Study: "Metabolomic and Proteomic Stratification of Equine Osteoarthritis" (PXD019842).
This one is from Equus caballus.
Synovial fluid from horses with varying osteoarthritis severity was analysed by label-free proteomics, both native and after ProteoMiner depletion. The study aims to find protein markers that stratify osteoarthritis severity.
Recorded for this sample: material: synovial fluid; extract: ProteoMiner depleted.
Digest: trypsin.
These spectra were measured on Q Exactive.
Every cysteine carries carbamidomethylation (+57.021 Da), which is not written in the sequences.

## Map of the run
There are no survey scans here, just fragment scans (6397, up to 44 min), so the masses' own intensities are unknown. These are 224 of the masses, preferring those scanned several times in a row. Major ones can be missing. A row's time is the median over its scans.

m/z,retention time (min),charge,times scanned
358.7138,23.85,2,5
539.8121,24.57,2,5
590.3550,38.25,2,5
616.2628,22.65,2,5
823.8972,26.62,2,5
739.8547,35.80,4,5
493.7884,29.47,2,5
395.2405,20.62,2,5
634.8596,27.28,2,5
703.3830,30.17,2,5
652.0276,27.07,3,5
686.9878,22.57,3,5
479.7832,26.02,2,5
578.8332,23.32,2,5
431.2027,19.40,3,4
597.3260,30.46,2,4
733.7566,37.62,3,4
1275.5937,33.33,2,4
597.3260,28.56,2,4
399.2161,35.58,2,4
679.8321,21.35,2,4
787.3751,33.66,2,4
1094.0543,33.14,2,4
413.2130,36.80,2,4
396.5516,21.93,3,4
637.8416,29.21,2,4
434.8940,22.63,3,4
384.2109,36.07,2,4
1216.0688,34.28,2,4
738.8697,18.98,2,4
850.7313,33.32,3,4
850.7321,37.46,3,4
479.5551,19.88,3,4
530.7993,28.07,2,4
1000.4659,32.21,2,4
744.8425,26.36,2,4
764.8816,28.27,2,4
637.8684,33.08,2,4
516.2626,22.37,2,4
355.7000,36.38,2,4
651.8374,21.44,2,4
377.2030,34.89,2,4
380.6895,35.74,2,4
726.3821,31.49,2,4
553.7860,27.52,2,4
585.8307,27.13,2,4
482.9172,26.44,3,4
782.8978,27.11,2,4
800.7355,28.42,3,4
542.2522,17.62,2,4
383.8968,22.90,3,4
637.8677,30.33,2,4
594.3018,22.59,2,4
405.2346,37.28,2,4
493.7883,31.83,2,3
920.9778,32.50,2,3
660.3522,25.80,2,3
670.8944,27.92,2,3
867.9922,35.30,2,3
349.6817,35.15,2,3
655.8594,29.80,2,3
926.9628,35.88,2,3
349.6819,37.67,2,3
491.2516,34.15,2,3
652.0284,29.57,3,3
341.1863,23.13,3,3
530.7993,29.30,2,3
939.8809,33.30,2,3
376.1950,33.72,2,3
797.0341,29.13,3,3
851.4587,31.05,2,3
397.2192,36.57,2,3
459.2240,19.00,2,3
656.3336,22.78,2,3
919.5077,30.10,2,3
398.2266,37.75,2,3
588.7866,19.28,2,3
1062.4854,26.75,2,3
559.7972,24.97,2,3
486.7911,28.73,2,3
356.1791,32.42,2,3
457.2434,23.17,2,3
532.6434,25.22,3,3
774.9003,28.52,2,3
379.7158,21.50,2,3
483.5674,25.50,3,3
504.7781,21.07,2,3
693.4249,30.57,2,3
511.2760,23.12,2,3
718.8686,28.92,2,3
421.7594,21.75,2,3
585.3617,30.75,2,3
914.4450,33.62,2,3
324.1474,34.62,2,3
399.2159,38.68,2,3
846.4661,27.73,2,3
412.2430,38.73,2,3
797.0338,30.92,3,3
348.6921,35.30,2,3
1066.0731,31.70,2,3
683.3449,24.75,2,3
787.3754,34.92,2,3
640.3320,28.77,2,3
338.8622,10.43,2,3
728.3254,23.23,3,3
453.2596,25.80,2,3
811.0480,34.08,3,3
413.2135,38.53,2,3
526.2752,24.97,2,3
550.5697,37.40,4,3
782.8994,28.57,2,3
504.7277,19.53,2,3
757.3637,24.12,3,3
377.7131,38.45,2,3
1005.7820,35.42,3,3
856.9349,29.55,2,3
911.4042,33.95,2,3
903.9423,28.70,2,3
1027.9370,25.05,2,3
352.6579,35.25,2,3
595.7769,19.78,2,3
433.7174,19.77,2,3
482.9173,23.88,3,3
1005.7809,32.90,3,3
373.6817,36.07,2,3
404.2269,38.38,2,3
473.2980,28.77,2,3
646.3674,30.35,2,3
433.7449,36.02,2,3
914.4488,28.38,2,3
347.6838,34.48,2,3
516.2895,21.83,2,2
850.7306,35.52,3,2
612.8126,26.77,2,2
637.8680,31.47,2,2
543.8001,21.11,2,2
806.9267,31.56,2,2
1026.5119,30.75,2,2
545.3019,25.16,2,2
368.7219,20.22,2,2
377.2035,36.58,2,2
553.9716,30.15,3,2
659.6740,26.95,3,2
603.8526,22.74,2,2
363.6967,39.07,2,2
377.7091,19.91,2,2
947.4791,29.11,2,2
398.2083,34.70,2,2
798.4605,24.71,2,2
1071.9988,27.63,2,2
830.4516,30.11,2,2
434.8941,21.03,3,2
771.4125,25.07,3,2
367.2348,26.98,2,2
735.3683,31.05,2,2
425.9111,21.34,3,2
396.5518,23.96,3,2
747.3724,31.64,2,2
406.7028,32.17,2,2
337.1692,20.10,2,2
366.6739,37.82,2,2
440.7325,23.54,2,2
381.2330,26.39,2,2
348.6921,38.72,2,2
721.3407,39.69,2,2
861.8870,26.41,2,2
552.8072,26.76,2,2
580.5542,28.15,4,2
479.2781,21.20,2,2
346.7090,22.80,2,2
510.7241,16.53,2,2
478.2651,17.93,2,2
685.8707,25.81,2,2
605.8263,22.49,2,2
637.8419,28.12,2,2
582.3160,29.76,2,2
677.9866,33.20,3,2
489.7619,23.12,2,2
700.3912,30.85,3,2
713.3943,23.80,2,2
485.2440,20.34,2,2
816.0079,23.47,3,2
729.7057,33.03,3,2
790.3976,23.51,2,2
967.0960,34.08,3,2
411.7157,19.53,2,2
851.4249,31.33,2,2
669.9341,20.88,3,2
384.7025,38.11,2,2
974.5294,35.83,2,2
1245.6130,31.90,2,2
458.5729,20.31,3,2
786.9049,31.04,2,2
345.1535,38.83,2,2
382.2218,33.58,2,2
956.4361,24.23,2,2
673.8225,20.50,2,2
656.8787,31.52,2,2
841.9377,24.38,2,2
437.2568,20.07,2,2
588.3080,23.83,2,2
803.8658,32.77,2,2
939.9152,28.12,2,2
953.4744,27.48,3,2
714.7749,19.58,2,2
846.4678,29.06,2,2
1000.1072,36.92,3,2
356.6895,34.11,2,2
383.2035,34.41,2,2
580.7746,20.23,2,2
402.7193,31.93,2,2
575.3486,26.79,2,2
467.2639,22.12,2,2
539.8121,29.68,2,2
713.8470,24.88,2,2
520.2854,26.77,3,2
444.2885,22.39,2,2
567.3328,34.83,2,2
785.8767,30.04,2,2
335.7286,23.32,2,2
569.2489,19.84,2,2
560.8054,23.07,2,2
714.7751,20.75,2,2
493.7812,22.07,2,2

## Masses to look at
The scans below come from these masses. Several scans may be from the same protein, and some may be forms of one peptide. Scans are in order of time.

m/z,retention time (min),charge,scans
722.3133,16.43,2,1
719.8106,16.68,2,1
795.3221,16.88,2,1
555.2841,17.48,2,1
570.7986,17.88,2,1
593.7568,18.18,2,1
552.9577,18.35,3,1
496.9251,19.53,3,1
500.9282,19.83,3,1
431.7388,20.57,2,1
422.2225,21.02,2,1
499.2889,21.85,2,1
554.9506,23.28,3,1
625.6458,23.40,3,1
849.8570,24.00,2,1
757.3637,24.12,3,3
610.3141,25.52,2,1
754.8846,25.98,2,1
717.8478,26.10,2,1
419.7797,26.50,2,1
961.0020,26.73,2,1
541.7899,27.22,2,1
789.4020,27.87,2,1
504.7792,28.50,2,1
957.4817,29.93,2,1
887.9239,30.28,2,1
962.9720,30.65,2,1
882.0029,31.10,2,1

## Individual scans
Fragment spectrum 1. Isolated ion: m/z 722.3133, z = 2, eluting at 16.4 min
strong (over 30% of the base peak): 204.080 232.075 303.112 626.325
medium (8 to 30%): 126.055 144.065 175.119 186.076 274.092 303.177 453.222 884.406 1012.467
Putative peptide: CAAEQEEPPEQR (confidence 0.99)
Source protein: PITH domain containing 1 (PITHD1, F6SZD6)
Marked peaks: 626.325 -> y5; 303.112 -> b3; 204.080 -> a2; 232.075 -> b2; 175.119 -> y1; 884.406 -> y7; 303.177 -> y2; 1012.467 -> y8

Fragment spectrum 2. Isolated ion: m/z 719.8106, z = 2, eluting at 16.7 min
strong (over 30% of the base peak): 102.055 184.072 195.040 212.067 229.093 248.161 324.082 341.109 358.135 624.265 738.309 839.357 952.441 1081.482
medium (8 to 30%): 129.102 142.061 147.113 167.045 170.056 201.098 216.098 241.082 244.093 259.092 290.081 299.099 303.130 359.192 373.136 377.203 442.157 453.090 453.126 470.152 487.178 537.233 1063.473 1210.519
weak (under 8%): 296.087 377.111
Putative peptide: NNEELTNSCETK (confidence 0.99)
Source protein: Thiol proteinase inhibitor (KNG1, A0A5F5PUE2)
Marked peaks: 229.093 -> b2; 212.067 -> b2-17; 839.357 -> y7; 341.109 -> b3-17; 952.441 -> y8; 358.135 -> b3; 624.265 -> y5; 738.309 -> y6; 248.161 -> y2; 102.055 -> E immonium; 1081.482 -> y9; 537.233 -> y4; 129.102 -> y1-18; 201.098 -> a2; 359.192 -> y3-18; 147.113 -> y1; 377.203 -> y3; 470.152 -> b4-17; 216.098 -> TN internal; 244.093 -> NE internal; 1210.519 -> y10; 1063.473 -> y9-18; 259.092 -> EE internal; 487.178 -> b4; 303.130 -> TNS internal; 373.136 -> NEE internal; 241.082 -> EE-18 internal; 290.081 -> CE internal; 377.111 -> SCE internal

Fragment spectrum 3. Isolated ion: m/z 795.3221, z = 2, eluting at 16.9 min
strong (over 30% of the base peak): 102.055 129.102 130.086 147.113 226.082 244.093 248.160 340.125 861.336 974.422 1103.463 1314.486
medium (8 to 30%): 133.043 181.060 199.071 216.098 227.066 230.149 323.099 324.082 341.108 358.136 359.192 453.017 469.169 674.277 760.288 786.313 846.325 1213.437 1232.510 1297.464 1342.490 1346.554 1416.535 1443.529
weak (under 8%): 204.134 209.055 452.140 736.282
Relative to scan 2, the neutral mass is about 151.02 Da heavier. Shared peaks include scan 2's y1 and y2. Shifted by that mass: scan 2's y8 to 1103.463 (y9 here), y9 to 1232.510 (y10 here).
Putative peptide: ENNEELTNSCETK + a sodium ion in place of a proton (+21.982 Da) (site open) (confidence 0.90)
Source protein: Thiol proteinase inhibitor (KNG1, A0A5F5PUE2)
Marked peaks: 248.160 -> y2; 129.102 -> y1-18; 147.113 -> y1; 102.055 -> a1; 130.086 -> y1-17; 226.082 -> b2-18; 244.093 -> b2; 1314.486 -> a11; 1103.463 -> y9; 974.422 -> y8; 861.336 -> y7; 340.125 -> b3-18; 786.313 -> parent-18(2+); 1232.510 -> y10; 230.149 -> y2-18; 1342.490 -> b11; 1346.554 -> y11; 216.098 -> a2; 760.288 -> y6; 341.108 -> b3-17; 133.043 -> C(cam) immonium; 227.066 -> b2-17; 358.136 -> b3; 1443.529 -> b12; 469.169 -> b4-18

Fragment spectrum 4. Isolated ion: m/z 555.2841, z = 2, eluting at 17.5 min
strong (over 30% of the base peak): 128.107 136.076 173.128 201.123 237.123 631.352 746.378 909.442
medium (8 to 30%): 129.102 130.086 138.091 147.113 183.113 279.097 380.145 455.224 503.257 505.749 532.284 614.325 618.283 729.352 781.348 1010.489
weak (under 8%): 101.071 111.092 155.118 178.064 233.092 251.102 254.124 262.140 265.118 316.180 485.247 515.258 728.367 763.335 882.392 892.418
Putative peptide: VTYDVNRDK (confidence 0.99)
Source protein: Inter-alpha-trypsin inhibitor heavy chain H1 (ITIH1, A0A9L0S1S1)
Marked peaks: 136.076 -> Y immonium; 173.128 -> a2; 746.378 -> y6; 909.442 -> y7; 631.352 -> y5; 237.123 -> TY-28 internal; 201.123 -> b2; 1010.489 -> y8; 532.284 -> y4; 455.224 -> y7(2+); 505.749 -> y8(2+); 380.145 -> TYD internal; 129.102 -> y1-18; 279.097 -> YD internal; 614.325 -> y5-17; 729.352 -> y6-17; 147.113 -> y1; 183.113 -> b2-18; 130.086 -> y1-17; 251.102 -> YD-28 internal; 485.247 -> DVNR internal; 515.258 -> y4-17; 262.140 -> y2; 728.367 -> y6-18; 265.118 -> TY internal; 892.418 -> y7-17; 316.180 -> y5(2+)

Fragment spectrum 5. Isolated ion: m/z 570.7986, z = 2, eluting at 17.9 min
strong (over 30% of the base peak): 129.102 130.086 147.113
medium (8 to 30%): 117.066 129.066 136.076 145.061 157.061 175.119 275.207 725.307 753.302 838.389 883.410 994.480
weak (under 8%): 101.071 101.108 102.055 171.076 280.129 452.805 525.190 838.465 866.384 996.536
Putative peptide: GSGTAEVELKK with a sodium ion in place of a proton (+21.982 Da); the site is not settled (confidence 0.90)
Source protein: Pyruvate kinase (PKM, A0A3Q2I196)
Marked peaks: 129.102 -> y1-18; 130.086 -> y1-17; 147.113 -> y1; 753.302 -> b8; 994.480 -> b10; 838.389 -> a9; 725.307 -> a8; 117.066 -> a2; 275.207 -> y2; 145.061 -> b2; 838.465 -> y7; 866.384 -> b9; 102.055 -> E immonium; 996.536 -> y9; 101.108 -> K immonium; 525.190 -> b6

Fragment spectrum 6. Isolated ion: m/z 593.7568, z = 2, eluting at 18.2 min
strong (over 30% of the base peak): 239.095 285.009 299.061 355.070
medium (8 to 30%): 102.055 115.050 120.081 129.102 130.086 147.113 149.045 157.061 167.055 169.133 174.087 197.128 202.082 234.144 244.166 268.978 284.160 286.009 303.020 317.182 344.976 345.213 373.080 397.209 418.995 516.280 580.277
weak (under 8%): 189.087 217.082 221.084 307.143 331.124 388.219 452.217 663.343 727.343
Putative peptide: NSEEFGAAM(+15.99)SK (confidence 0.99)
Source protein: Apolipoprotein B (APOB, A0A3Q2HRX3)
Marked peaks: 147.113 -> y1; 129.102 -> y1-18; 102.055 -> E immonium; 202.082 -> b2; 516.280 -> y6-64; 580.277 -> y6; 174.087 -> a2; 234.144 -> y2; 317.182 -> y3-64; 120.081 -> F immonium; 130.086 -> y1-17; 388.219 -> y4-64; 452.217 -> y4; 331.124 -> b3; 663.343 -> y7-64; 727.343 -> y7

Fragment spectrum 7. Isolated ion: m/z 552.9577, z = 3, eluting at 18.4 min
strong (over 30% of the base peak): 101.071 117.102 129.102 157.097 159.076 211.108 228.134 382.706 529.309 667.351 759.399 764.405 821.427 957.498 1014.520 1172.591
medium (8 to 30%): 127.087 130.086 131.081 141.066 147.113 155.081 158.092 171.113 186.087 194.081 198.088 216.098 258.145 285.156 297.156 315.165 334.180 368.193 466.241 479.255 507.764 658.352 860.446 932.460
Putative peptide: VQSAVGTGPTTEPREK (confidence 0.99)
Source protein: Apolipoprotein E (APOE, F6VBP9)
Marked peaks: 129.102 -> y1-18; 529.309 -> y4; 101.071 -> Q immonium; 228.134 -> b2; 1014.520 -> y9; 211.108 -> b2-17; 1172.591 -> y11; 759.399 -> y6; 957.498 -> y8; 507.764 -> y9(2+); 860.446 -> y7; 147.113 -> y1; 258.145 -> y2-18; 297.156 -> b3-18; 479.255 -> y8(2+); 198.088 -> GTG-18 internal; 130.086 -> y1-17; 658.352 -> y5; 315.165 -> b3; 216.098 -> GTG internal; 368.193 -> b4-18

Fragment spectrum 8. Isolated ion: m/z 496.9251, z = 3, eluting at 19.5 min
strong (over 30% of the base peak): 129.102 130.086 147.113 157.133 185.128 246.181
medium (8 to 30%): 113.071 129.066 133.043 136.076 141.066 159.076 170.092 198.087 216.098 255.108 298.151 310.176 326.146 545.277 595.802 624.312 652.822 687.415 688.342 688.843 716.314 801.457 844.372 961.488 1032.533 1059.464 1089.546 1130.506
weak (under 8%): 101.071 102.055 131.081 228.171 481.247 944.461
Putative peptide: LAGGTGACNGRVEVK (confidence 0.99)
Source protein: CD5 molecule like (CD5L, A0A9L0TP99)
Marked peaks: 157.133 -> a2; 147.113 -> y1; 129.102 -> y1-18; 130.086 -> y1-17; 246.181 -> y2; 185.128 -> b2; 961.488 -> y8; 1089.546 -> y10; 801.457 -> y7; 545.277 -> y10(2+); 198.087 -> GGT-18 internal; 129.066 -> AG internal; 652.822 -> y13(2+); 159.076 -> GT internal; 141.066 -> GT-18 internal; 687.415 -> y6; 133.043 -> C(cam) immonium; 216.098 -> GGT internal; 688.843 -> y14(2+) M+1; 688.342 -> y14(2+); 1032.533 -> y9; 595.802 -> y11(2+); 624.312 -> y12(2+); 101.071 -> AG-28 internal; 944.461 -> y8-17; 102.055 -> E immonium; 131.081 -> GT-28 internal; 481.247 -> y8(2+); 228.171 -> y2-18

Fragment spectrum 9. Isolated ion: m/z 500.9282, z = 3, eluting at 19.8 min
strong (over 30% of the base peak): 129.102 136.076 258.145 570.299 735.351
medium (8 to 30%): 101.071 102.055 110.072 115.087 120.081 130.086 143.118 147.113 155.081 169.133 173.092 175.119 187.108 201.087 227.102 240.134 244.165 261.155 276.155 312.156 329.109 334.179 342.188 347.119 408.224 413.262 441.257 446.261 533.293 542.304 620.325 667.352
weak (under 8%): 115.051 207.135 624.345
Putative peptide: GGARVEPVDSSGIEK (confidence 0.99)
Source protein: 4-trimethylaminobutyraldehyde dehydrogenase (A0A9L0S1T3)
Marked peaks: 570.299 -> b6; 129.102 -> y1-18; 735.351 -> y7; 258.145 -> y2-18; 147.113 -> y1; 334.179 -> b7(2+); 542.304 -> a6; 276.155 -> y2; 342.188 -> b4; 130.086 -> y1-17; 102.055 -> E immonium; 620.325 -> y6; 667.352 -> b7; 533.293 -> y5; 441.257 -> b5; 347.119 -> DSSG internal; 413.262 -> a5; 446.261 -> y4; 312.156 -> PVD internal; 227.102 -> EP internal; 115.051 -> b2

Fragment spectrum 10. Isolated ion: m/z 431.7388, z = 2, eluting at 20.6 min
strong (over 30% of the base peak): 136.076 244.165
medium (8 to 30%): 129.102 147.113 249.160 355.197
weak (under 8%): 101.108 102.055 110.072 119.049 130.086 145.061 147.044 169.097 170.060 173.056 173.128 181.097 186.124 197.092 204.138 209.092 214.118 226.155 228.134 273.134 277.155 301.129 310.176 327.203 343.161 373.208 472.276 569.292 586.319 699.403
Putative peptide: YLNVEPK (confidence 0.99)
Source protein: Complement factor H (CFH, F7E3H8)
Marked peaks: 136.076 -> Y immonium; 244.165 -> y2; 249.160 -> a2; 355.197 -> y3-18; 129.102 -> y1-18; 147.113 -> y1; 186.124 -> NV-28 internal; 214.118 -> NV internal; 226.155 -> y2-18; 228.134 -> LN internal; 586.319 -> y5; 130.086 -> y1-17; 699.403 -> y6; 343.161 -> NVE internal; 277.155 -> b2; 569.292 -> y5-17; 373.208 -> y3; 102.055 -> E immonium; 327.203 -> LNV internal; 472.276 -> y4; 101.108 -> K immonium

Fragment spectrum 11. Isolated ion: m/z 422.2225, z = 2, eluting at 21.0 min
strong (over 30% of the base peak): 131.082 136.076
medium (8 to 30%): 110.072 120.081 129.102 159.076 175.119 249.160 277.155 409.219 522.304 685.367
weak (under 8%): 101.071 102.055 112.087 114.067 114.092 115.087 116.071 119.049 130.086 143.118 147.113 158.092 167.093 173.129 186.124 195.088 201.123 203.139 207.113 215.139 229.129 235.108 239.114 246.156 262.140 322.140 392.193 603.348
Putative peptide: SAYLYAR (confidence 0.98)
Source protein: Mimecan (OGN, F6PVJ6)
Marked peaks: 136.076 -> Y immonium; 131.082 -> a2; 175.119 -> y1; 409.219 -> y3; 522.304 -> y4; 685.367 -> y5; 249.160 -> YL-28 internal; 159.076 -> b2; 277.155 -> YL internal; 229.129 -> y2-17; 207.113 -> AY-28 internal; 392.193 -> y3-17; 158.092 -> y1-17; 246.156 -> y2; 235.108 -> AY internal; 112.087 -> R-17 immonium; 322.140 -> b3

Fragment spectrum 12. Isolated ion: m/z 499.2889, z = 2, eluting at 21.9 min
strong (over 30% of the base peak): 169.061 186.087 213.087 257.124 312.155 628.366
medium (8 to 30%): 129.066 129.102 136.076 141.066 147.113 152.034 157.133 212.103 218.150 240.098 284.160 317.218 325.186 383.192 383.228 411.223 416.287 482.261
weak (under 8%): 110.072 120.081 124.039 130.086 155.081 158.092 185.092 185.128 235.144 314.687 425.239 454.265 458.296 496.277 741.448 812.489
Putative peptide: GQALPDVVAK (confidence 0.99)
Source protein: 10-formyltetrahydrofolate dehydrogenase (ALDH1L1, H9H007)
Marked peaks: 186.087 -> b2; 312.155 -> PDV internal; 213.087 -> PD internal; 257.124 -> b3; 169.061 -> b2-17; 628.366 -> y6; 411.223 -> PDVV internal; 218.150 -> y2; 129.102 -> y1-18; 317.218 -> y3; 147.113 -> y1; 157.133 -> AL-28 internal; 240.098 -> b3-17; 416.287 -> y4; 482.261 -> PDVVA internal; 812.489 -> y8; 741.448 -> y7; 314.687 -> y6(2+); 130.086 -> y1-17; 158.092 -> a2; 185.128 -> AL internal; 185.092 -> PD-28 internal; 425.239 -> LPDV internal

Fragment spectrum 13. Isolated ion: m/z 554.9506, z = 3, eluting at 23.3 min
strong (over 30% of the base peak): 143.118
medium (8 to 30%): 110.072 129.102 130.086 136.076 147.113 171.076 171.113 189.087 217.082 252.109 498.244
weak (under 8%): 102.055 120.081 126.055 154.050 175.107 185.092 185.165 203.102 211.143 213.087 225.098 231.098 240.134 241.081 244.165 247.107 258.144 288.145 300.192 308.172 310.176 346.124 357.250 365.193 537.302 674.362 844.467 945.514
Putative peptide: GISEETTTGIHNLYK (confidence 0.99)
Source protein: Adenosylhomocysteinase (F6VIG9)
Marked peaks: 143.118 -> a2; 217.082 -> SE internal; 189.087 -> SE-28 internal; 110.072 -> H immonium; 171.113 -> b2; 129.102 -> y1-18; 147.113 -> y1; 136.076 -> Y immonium; 130.086 -> y1-17; 498.244 -> y13(3+); 252.109 -> HN internal; 102.055 -> E immonium; 674.362 -> y5; 310.176 -> y2; 185.092 -> TT-18 internal; 945.514 -> y8; 844.467 -> y7; 213.087 -> ET-18 internal; 537.302 -> y4; 231.098 -> ET internal; 258.144 -> b3; 365.193 -> IHN internal; 240.134 -> b3-18; 346.124 -> SEE internal; 203.102 -> TT internal; 175.107 -> TT-28 internal; 308.172 -> GIH internal

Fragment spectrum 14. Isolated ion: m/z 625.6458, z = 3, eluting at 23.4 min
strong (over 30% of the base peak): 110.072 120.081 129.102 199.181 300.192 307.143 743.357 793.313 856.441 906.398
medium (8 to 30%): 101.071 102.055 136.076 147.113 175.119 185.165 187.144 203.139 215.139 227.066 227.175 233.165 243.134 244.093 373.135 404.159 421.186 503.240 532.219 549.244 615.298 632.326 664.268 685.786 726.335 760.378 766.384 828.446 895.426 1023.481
Putative peptide: KLEEDQIILEDQNCK (confidence 0.99)
Source protein: Myosin-9 (MYH9, F6X485)
Marked peaks: 129.102 -> y1-18; 906.398 -> y7; 856.441 -> b7; 307.143 -> y2; 743.357 -> b6; 793.313 -> y6; 664.268 -> y5; 147.113 -> y1; 532.219 -> y4-17; 421.186 -> y3; 101.071 -> Q immonium; 828.446 -> a7; 102.055 -> E immonium; 404.159 -> y3-17; 549.244 -> y4; 726.335 -> b6-17; 615.298 -> b5; 373.135 -> EDQ internal

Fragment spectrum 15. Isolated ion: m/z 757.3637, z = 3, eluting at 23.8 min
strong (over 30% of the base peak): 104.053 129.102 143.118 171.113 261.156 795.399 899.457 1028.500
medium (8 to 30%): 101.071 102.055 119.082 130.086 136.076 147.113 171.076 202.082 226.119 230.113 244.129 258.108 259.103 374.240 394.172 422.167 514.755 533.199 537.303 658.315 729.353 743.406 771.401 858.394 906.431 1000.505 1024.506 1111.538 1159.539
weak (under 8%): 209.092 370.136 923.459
Putative peptide: AVSDRELQEMSTQGSNYINK (confidence 0.99)
Source protein: Clusterin (CLU, Q29482)
Marked peaks: 143.118 -> a2; 1028.500 -> b9; 261.156 -> y2; 104.053 -> M immonium; 795.399 -> y7; 129.102 -> y1-18; 171.113 -> b2; 899.457 -> b8; 858.394 -> b16-18(2+); 101.071 -> Q immonium; 771.401 -> b7; 1000.505 -> a9; 147.113 -> y1; 374.240 -> y3; 1159.539 -> b10; 422.167 -> GSNY internal; 102.055 -> E immonium; 136.076 -> Y immonium; 906.431 -> y8-17; 244.129 -> y2-17; 230.113 -> TQ internal; 537.303 -> y4; 130.086 -> y1-17; 1111.538 -> y10; 658.315 -> b6; 743.406 -> a7; 514.755 -> b9(2+); 259.103 -> GSN internal; 202.082 -> SN internal; 1024.506 -> y9; 258.108 -> QE internal; 923.459 -> y8

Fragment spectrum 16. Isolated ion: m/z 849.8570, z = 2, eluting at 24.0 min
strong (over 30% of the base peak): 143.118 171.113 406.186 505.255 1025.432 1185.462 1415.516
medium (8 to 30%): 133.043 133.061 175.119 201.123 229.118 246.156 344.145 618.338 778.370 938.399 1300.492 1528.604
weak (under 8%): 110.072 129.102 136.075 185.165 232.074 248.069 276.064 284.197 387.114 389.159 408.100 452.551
Putative peptide: AVLDDCSCCLVCAR (confidence 0.99)
Source protein: CCN family member 3 (CCN3, A0A9L0RFQ0)
Marked peaks: 143.118 -> a2; 171.113 -> b2; 406.186 -> y3; 1025.432 -> y8; 1415.516 -> y11; 505.255 -> y4; 1185.462 -> y9; 175.119 -> y1; 1300.492 -> y10; 938.399 -> y7; 778.370 -> y6; 618.338 -> y5; 344.145 -> LDD internal; 1528.604 -> y12; 133.043 -> C(cam) immonium; 246.156 -> y2; 229.118 -> LD internal; 201.123 -> LD-28 internal; 389.159 -> y3-17; 248.069 -> CS internal; 284.197 -> b3; 232.074 -> CA internal; 408.100 -> CSC internal; 276.064 -> DC internal

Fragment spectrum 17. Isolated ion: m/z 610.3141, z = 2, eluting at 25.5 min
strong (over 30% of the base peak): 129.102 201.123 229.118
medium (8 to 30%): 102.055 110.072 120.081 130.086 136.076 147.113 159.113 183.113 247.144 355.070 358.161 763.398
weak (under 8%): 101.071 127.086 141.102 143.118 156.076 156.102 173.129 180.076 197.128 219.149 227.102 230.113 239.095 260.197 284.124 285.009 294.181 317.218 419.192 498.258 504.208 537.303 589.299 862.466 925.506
Putative peptide: DIEVPEGYGIK (confidence 0.99)
Source protein: Complement C1s subcomponent (C1S, A0A9L0SXE9)
Marked peaks: 201.123 -> a2; 129.102 -> y1-18; 229.118 -> b2; 147.113 -> y1; 763.398 -> y7; 136.076 -> Y immonium; 130.086 -> y1-17; 358.161 -> b3; 102.055 -> E immonium; 260.197 -> y2; 284.124 -> PEG internal; 227.102 -> PE internal; 537.303 -> y5; 504.208 -> PEGYG internal; 317.218 -> y3; 197.128 -> VP internal; 862.466 -> y8

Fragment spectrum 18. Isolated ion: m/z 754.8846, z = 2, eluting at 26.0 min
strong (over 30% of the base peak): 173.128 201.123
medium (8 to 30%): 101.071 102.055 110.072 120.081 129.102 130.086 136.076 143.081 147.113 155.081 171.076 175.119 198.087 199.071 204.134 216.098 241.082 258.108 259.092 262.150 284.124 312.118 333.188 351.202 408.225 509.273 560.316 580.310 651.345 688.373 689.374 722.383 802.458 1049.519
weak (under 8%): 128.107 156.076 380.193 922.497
Putative peptide: TVEGAESIAAATGFGK (confidence 0.99)
Source protein: Gamma-synuclein (SNCA, A0A3Q2HXE8)
Marked peaks: 173.128 -> a2; 201.123 -> b2; 120.081 -> F immonium; 129.102 -> y1-18; 102.055 -> E immonium; 580.310 -> y6; 509.273 -> y5; 722.383 -> y8; 204.134 -> y2; 408.225 -> y4; 143.081 -> AA internal; 651.345 -> y7; 147.113 -> y1; 130.086 -> y1-17; 351.202 -> y3; 258.108 -> EGA internal; 922.497 -> y10

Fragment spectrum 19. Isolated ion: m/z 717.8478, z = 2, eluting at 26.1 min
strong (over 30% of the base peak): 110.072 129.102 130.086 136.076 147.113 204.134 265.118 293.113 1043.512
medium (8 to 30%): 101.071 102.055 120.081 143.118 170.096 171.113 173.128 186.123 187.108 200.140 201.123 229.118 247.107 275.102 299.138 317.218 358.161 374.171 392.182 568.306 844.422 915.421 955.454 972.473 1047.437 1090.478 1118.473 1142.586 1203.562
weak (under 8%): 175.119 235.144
Putative peptide: EYVAQFEASALGK with a sodium ion in place of a proton (+21.982 Da); the site is not settled (confidence 0.90)
Source protein: Apolipoprotein A-I (APOA1, A0A9L0RR06)
Marked peaks: 265.118 -> a2; 129.102 -> y1-18; 136.076 -> Y immonium; 204.134 -> y2; 293.113 -> b2; 1043.512 -> y10; 147.113 -> y1; 130.086 -> y1-17; 120.081 -> F immonium; 1142.586 -> y11; 1090.478 -> a10; 972.473 -> y9; 101.071 -> Q immonium; 844.422 -> y8; 1118.473 -> b10; 275.102 -> b2-18; 171.113 -> VA internal; 102.055 -> a1; 186.123 -> y2-18; 374.171 -> b3-18; 955.454 -> y9-17; 1047.437 -> b9; 187.108 -> y2-17; 143.118 -> VA-28 internal; 317.218 -> y3; 392.182 -> b3

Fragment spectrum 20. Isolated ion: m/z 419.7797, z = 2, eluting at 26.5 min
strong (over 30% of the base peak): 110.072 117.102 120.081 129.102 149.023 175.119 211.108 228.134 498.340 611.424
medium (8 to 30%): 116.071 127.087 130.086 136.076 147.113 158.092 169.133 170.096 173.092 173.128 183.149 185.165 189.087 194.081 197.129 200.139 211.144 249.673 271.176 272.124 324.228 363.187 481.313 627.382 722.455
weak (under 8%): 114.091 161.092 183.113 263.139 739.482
Putative peptide: no peptide assigned

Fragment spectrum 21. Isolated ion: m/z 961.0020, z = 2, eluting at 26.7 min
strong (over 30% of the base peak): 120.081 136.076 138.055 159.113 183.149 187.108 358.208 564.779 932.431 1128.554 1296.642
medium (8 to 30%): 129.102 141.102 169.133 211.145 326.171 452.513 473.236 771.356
Putative peptide: SVIDPIPAPVGESSVDGGPK (confidence 0.90)
Source protein: non-specific serine/threonine protein kinase (PAK2, F6W0E0)
Marked peaks: 1296.642 -> y14; 183.149 -> PI-28 internal; 187.108 -> b2; 159.113 -> a2; 1128.554 -> y12; 564.779 -> y12(2+); 358.208 -> y4; 932.431 -> y10; 129.102 -> y1-18; 326.171 -> IDP internal; 473.236 -> y5; 211.145 -> PI internal

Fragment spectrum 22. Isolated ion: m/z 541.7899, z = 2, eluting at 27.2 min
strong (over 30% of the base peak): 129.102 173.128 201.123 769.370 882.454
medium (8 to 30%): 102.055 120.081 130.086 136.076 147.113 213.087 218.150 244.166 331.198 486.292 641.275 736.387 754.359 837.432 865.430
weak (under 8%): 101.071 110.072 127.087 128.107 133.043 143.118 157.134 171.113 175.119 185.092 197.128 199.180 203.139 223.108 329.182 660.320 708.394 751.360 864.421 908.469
Putative peptide: SLLGTLEEAK, carrying a sodium ion in place of a proton (+21.982 Da) at an undetermined site (confidence 0.40)
Source protein: Clusterin (CLU, Q29482), if the peptide is right
Marked peaks: 173.128 -> a2; 129.102 -> y1-18; 769.370 -> y7; 882.454 -> y8; 201.123 -> b2; 147.113 -> y1; 130.086 -> y1-17; 837.432 -> a8; 218.150 -> y2; 865.430 -> b8; 102.055 -> E immonium; 143.118 -> LG-28 internal; 751.360 -> y7-18; 171.113 -> LG internal

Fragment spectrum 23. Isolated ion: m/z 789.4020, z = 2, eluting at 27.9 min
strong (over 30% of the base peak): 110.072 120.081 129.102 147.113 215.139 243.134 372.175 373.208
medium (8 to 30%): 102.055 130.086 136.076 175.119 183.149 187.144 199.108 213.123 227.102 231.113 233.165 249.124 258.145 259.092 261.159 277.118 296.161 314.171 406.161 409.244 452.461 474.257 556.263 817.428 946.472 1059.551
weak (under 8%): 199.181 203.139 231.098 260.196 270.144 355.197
Putative peptide: IEEFLEETLTPEK (confidence 0.99)
Source protein: Chloride intracellular channel protein (CLIC5, A0A3Q2H2M2)
Marked peaks: 373.208 -> y3; 215.139 -> a2; 243.134 -> b2; 120.081 -> F immonium; 147.113 -> y1; 129.102 -> y1-18; 372.175 -> b3; 259.092 -> EE internal; 102.055 -> E immonium; 227.102 -> PE internal; 249.124 -> EF-28 internal; 474.257 -> y4; 946.472 -> y8; 130.086 -> y1-17; 199.108 -> TP internal; 1059.551 -> y9; 817.428 -> y7; 233.165 -> FL-28 internal; 277.118 -> EF internal; 258.145 -> y2-18; 406.161 -> EEF internal; 261.159 -> FL internal; 231.098 -> ET internal; 355.197 -> y3-18

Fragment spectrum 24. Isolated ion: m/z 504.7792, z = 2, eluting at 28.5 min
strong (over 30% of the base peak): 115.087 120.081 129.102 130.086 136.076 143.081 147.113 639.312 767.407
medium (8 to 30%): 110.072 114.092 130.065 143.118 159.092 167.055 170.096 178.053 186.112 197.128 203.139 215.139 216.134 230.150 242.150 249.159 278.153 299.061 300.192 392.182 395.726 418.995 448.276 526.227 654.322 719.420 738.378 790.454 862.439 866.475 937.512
Putative peptide: AAVLALWDK + a sodium ion in place of a proton (+21.982 Da) (site open) (confidence 0.90)
Source protein: Hemoglobin subunit beta (HBB, P02062) (or a close relative)
Marked peaks: 129.102 -> y1-18; 115.087 -> a2; 767.407 -> y6; 147.113 -> y1; 130.086 -> y1-17; 143.081 -> b2; 866.475 -> y7; 654.322 -> y5; 242.150 -> b3; 937.512 -> y8; 862.439 -> b8; 159.092 -> W immonium

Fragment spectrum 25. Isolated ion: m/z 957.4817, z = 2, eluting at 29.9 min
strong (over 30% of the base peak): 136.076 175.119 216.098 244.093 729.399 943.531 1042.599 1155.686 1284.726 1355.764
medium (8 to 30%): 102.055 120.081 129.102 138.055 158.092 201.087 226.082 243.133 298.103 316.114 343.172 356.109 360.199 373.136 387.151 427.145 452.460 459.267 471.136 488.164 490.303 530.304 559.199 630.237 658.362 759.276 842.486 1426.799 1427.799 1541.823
Putative peptide: NEEDAAELVTLAQAVNAR (confidence 0.99)
Source protein: Ubiquitin-like modifier-activating enzyme 1 (UBA1, A0A9L0SGW6)
Marked peaks: 943.531 -> y9; 1042.599 -> y10; 729.399 -> y7; 244.093 -> b2; 1155.686 -> y11; 1284.726 -> y12; 1355.764 -> y13; 216.098 -> a2; 175.119 -> y1; 842.486 -> y8; 360.199 -> y3; 226.082 -> b2-18; 658.362 -> y6; 530.304 -> y5; 373.136 -> b3; 102.055 -> E immonium; 488.164 -> b4; 356.109 -> b3-17; 1427.799 -> y14 M+1; 387.151 -> EDAA internal; 759.276 -> b7; 201.087 -> AE internal; 1541.823 -> y15; 459.267 -> y4; 471.136 -> b4-17; 298.103 -> EDA-18 internal; 316.114 -> EDA internal; 559.199 -> b5; 243.133 -> EL internal; 1426.799 -> y14; 343.172 -> y3-17; 158.092 -> y1-17; 630.237 -> b6

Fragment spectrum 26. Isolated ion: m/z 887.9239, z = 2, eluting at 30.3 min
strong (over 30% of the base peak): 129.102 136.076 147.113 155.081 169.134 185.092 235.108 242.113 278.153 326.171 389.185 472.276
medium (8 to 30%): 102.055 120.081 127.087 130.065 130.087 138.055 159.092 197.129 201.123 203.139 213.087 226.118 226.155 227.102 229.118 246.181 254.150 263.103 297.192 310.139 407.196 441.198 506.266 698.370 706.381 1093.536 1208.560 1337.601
Putative peptide: (+42.01)-AAGPVEDNCISLVEMK (confidence 0.99)
Source protein: Interleukin-18 (IL18, Q9XSQ7)
Marked peaks: 147.113 -> y1; 242.113 -> b3; 129.102 -> y1-18; 278.153 -> y2; 389.185 -> y3-18; 185.092 -> b2; 326.171 -> PVE internal; 706.381 -> y6; 506.266 -> y4; 130.087 -> y1-17; 407.196 -> y3; 226.118 -> AGP internal; 1337.601 -> y11; 1208.560 -> y10; 254.150 -> GPV internal; 441.198 -> PVED internal; 102.055 -> E immonium; 1093.536 -> y9

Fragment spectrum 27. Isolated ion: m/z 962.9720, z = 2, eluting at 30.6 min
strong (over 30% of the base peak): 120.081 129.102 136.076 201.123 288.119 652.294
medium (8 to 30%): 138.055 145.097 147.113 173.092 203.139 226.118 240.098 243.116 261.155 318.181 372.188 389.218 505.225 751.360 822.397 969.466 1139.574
Putative peptide: TADIEQQAVFAVFDENK (confidence 0.99)
Source protein: Coagulation factor V (F5, F7DZ01)
Marked peaks: 288.119 -> b3; 129.102 -> y1-18; 652.294 -> y5; 120.081 -> F immonium; 969.466 -> y8; 173.092 -> b2; 505.225 -> y4; 145.097 -> a2; 261.155 -> y2; 822.397 -> y7; 318.181 -> AVF internal; 1139.574 -> y10; 751.360 -> y6; 372.188 -> y3-18; 147.113 -> y1; 389.218 -> AVFA internal

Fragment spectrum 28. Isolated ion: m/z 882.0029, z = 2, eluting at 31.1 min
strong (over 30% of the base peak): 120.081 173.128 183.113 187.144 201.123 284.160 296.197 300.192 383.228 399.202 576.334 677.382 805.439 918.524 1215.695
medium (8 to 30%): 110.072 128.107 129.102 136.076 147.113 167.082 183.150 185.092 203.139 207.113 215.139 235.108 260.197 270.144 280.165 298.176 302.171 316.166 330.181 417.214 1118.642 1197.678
Putative peptide: VTLSFPSILQTGTGTLK (confidence 0.99)
Source protein: Aminopeptidase (NPEPPS, A0A5F5PJE0)
Marked peaks: 201.123 -> b2; 1215.695 -> y12; 120.081 -> F immonium; 183.113 -> b2-18; 284.160 -> TLS-18 internal; 677.382 -> y7; 173.128 -> a2; 296.197 -> b3-18; 383.228 -> b4-18; 918.524 -> y9; 576.334 -> y6; 187.144 -> TL-28 internal; 805.439 -> y8; 298.176 -> PSI internal; 215.139 -> TL internal; 185.092 -> PS internal; 280.165 -> PSI-18 internal; 129.102 -> y1-18; 302.171 -> TLS internal; 147.113 -> y1; 235.108 -> SF internal; 1197.678 -> y12-18; 167.082 -> PS-18 internal; 207.113 -> SF-28 internal; 1118.642 -> y11; 260.197 -> y2

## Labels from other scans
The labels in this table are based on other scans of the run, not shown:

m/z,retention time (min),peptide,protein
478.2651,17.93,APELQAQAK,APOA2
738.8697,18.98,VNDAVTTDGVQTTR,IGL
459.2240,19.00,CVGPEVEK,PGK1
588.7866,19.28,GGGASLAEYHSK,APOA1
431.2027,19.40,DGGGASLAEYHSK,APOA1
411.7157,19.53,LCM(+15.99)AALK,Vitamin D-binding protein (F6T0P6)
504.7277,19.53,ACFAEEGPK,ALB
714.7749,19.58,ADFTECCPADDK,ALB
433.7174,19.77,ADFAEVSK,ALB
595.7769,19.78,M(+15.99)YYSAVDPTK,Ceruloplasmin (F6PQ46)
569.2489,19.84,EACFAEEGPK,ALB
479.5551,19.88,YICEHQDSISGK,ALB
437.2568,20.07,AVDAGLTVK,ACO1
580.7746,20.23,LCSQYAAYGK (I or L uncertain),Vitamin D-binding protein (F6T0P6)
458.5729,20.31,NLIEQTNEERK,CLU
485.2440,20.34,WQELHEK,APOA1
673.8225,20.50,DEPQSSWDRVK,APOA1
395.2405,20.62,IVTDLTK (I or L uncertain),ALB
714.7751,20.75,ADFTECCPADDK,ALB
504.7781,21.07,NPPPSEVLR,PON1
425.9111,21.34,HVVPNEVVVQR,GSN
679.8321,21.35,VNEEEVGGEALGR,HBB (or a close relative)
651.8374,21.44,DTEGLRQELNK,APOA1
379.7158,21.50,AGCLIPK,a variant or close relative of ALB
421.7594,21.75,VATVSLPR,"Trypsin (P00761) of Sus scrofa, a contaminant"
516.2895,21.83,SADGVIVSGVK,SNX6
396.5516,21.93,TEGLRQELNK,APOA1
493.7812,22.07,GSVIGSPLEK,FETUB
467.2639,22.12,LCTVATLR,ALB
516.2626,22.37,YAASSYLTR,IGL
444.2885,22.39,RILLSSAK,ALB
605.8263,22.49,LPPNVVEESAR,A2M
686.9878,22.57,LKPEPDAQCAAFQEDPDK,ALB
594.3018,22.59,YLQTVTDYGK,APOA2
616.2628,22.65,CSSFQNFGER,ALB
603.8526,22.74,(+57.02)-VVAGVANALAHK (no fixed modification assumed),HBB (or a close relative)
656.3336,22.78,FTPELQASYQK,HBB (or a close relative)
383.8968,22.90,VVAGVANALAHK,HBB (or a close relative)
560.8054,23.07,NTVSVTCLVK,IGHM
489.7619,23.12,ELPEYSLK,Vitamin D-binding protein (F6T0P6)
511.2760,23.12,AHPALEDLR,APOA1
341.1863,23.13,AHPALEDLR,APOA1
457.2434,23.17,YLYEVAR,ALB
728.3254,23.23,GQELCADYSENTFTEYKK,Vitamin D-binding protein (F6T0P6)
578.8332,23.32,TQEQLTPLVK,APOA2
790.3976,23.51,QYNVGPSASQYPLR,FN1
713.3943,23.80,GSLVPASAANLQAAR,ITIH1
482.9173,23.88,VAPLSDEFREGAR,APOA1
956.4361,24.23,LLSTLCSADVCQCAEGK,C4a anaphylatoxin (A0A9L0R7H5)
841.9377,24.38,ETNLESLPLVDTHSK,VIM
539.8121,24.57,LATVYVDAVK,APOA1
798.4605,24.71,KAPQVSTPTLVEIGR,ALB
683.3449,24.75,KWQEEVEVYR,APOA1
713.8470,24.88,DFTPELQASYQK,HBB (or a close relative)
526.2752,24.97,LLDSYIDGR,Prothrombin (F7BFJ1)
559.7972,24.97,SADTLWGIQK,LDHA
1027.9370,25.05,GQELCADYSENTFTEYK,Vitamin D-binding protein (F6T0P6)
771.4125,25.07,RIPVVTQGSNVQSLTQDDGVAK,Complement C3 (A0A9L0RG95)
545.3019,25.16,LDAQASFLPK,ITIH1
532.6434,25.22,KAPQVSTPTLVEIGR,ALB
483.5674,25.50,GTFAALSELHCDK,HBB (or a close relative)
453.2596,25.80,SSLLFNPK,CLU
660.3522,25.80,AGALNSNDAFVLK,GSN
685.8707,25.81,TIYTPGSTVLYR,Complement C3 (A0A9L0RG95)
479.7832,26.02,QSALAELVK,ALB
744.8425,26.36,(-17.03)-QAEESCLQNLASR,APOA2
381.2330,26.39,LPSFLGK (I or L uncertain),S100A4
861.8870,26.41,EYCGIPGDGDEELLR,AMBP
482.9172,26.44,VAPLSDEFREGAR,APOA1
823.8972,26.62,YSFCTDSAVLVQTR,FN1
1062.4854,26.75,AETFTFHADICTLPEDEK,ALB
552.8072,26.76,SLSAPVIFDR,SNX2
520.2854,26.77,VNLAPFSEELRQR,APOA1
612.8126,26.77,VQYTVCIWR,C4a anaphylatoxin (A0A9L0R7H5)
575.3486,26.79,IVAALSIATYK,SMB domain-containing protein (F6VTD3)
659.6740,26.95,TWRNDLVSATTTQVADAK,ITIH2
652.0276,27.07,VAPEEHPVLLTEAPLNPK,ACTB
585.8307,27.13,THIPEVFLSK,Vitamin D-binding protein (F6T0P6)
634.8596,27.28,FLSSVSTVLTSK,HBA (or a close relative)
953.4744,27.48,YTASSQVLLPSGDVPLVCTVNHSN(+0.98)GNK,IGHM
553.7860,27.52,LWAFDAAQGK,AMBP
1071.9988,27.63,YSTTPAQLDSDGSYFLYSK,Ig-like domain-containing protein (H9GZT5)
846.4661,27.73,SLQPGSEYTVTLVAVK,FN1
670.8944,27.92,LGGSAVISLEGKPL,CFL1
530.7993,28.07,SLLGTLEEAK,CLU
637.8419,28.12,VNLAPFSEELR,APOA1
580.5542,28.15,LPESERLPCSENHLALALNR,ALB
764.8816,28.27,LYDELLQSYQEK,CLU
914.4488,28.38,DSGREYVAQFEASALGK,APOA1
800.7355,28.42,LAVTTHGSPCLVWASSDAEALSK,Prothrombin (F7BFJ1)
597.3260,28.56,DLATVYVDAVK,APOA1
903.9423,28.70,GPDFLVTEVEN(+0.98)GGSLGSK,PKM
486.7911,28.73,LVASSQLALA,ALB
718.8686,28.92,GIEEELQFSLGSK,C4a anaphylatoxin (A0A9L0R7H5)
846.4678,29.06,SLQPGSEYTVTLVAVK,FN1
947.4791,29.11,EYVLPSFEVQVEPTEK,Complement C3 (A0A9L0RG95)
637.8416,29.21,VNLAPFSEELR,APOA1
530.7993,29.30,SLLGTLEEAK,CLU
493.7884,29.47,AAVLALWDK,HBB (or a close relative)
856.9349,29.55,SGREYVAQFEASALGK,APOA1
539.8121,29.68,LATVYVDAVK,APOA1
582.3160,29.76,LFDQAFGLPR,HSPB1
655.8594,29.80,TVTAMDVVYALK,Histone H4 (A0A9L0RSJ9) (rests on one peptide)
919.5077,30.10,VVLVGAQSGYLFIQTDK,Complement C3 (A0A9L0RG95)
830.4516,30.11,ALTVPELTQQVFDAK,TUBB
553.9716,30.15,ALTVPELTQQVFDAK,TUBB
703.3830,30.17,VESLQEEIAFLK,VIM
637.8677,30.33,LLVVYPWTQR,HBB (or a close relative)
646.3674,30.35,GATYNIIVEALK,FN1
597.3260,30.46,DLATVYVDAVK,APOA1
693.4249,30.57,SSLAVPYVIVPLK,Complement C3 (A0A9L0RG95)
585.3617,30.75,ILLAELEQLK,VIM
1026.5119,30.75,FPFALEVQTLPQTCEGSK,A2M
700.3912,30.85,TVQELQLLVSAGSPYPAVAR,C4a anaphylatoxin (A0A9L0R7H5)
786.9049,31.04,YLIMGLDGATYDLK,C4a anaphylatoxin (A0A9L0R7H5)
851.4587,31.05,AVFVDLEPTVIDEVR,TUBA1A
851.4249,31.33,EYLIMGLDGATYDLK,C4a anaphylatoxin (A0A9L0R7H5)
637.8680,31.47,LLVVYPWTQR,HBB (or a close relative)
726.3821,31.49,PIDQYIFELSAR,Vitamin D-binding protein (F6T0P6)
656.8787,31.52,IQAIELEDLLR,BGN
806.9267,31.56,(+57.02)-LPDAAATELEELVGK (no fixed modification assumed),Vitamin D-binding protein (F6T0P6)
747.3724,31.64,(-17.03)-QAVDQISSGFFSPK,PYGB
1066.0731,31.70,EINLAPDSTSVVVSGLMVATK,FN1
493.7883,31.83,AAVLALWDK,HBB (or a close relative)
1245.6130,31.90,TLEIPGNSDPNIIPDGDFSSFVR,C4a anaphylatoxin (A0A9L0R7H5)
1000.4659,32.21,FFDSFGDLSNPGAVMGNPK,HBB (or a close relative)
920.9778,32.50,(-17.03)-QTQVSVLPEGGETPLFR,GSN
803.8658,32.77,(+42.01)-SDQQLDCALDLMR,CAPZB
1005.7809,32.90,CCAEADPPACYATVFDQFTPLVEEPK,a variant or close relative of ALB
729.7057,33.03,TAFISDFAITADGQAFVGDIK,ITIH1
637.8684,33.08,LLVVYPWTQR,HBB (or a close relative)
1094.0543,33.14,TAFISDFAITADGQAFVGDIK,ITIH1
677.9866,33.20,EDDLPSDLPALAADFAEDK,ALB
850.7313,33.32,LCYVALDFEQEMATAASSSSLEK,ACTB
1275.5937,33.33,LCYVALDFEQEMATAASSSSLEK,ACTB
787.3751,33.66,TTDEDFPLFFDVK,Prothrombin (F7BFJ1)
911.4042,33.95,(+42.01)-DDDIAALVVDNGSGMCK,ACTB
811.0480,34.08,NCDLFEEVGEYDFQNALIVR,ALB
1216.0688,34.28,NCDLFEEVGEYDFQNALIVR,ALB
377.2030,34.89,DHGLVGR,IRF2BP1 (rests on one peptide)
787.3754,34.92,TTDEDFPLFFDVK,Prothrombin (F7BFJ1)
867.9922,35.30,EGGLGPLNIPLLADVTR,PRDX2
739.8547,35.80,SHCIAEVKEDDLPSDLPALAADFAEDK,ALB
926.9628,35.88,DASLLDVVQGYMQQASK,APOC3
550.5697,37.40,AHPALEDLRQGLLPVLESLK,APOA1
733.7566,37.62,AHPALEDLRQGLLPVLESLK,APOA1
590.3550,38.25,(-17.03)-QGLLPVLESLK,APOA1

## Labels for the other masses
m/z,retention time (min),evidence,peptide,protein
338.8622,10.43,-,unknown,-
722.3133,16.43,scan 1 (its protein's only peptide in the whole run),CAAEQEEPPEQR,PITHD1 (rests on one peptide)
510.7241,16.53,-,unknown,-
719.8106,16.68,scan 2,NNEELTNSCETK,KNG1
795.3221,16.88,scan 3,"ENNEELTNSCETK, carrying a sodium ion in place of a proton (+21.982 Da) at an undetermined site",KNG1
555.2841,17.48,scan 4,VTYDVNRDK,ITIH1
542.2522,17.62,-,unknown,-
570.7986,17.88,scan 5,GSGTAEVELKK with a sodium ion in place of a proton (+21.982 Da); the site is not settled,PKM
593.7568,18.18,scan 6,NSEEFGAAM(+15.99)SK,APOB
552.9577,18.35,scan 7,VQSAVGTGPTTEPREK,APOE
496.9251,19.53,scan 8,LAGGTGACNGRVEVK,CD5L
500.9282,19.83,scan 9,GGARVEPVDSSGIEK,4-trimethylaminobutyraldehyde dehydrogenase (A0A9L0S1T3)
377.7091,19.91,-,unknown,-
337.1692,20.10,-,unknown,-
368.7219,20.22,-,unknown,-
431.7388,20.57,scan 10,YLNVEPK,CFH
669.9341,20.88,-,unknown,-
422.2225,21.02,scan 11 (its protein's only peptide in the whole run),SAYLYAR,OGN (rests on one peptide)
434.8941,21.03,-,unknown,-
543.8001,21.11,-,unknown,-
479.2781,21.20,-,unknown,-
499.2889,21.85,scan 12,GQALPDVVAK,ALDH1L1
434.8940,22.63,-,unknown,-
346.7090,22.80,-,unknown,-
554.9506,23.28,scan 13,GISEETTTGIHNLYK,Adenosylhomocysteinase (F6VIG9)
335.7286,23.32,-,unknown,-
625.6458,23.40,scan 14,KLEEDQIILEDQNCK,MYH9
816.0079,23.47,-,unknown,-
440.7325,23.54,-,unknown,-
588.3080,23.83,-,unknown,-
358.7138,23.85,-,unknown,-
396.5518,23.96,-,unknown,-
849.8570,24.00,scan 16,AVLDDCSCCLVCAR,CCN3
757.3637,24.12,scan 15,AVSDRELQEMSTQGSNYINK,CLU
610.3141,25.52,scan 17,DIEVPEGYGIK,C1S
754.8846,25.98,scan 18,TVEGAESIAAATGFGK,SNCA
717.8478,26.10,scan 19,EYVAQFEASALGK with a sodium ion in place of a proton (+21.982 Da) (unlocalised),APOA1
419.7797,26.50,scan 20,unknown,-
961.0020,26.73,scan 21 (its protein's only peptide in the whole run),SVIDPIPAPVGESSVDGGPK,PAK2 (rests on one peptide)
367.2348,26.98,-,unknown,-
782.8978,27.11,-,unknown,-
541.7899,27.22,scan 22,"SLLGTLEEAK and a sodium ion in place of a proton (+21.982 Da), position not fixed by the fragments (only a guess)","CLU, if the peptide is right"
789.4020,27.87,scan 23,IEEFLEETLTPEK,CLIC5
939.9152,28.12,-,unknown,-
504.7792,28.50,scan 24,AAVLALWDK with a sodium ion in place of a proton (+21.982 Da) (unlocalised),HBB (or a close relative)
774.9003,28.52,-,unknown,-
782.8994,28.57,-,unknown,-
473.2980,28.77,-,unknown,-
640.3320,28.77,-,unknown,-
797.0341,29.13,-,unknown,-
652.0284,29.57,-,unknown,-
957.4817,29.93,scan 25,NEEDAAELVTLAQAVNAR,UBA1
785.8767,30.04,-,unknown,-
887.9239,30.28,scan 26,(+42.01)-AAGPVEDNCISLVEMK,IL18
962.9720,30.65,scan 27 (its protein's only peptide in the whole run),TADIEQQAVFAVFDENK,Coagulation factor V (F7DZ01) (rests on one peptide)
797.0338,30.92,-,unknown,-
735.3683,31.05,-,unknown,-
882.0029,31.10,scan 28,VTLSFPSILQTGTGTLK,NPEPPS
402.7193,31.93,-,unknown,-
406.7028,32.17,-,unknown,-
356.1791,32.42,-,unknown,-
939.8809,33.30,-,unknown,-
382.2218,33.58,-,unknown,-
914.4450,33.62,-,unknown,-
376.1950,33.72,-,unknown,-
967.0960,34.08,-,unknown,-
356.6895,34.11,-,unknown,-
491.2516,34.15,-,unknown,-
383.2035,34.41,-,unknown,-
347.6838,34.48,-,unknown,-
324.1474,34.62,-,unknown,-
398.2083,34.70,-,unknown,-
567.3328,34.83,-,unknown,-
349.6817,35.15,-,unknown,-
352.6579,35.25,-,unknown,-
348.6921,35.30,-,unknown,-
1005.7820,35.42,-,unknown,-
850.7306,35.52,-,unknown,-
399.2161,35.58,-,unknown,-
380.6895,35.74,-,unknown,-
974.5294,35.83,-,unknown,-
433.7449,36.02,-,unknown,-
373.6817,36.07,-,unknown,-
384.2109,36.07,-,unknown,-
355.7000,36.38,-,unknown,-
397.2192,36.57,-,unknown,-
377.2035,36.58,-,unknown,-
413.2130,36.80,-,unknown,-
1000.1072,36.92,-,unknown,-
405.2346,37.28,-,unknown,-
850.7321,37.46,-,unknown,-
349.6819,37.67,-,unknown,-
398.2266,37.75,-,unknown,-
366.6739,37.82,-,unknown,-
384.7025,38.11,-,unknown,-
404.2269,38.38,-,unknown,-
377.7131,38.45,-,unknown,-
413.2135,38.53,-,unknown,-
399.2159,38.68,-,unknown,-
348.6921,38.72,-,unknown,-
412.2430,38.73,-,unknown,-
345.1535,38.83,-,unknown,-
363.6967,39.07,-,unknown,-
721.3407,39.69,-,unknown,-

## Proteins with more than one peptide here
- Scans 2 and 3: 2 peptides of Thiol proteinase inhibitor (KNG1, A0A5F5PUE2). These scans cover residues 333-345 of its 653 residues.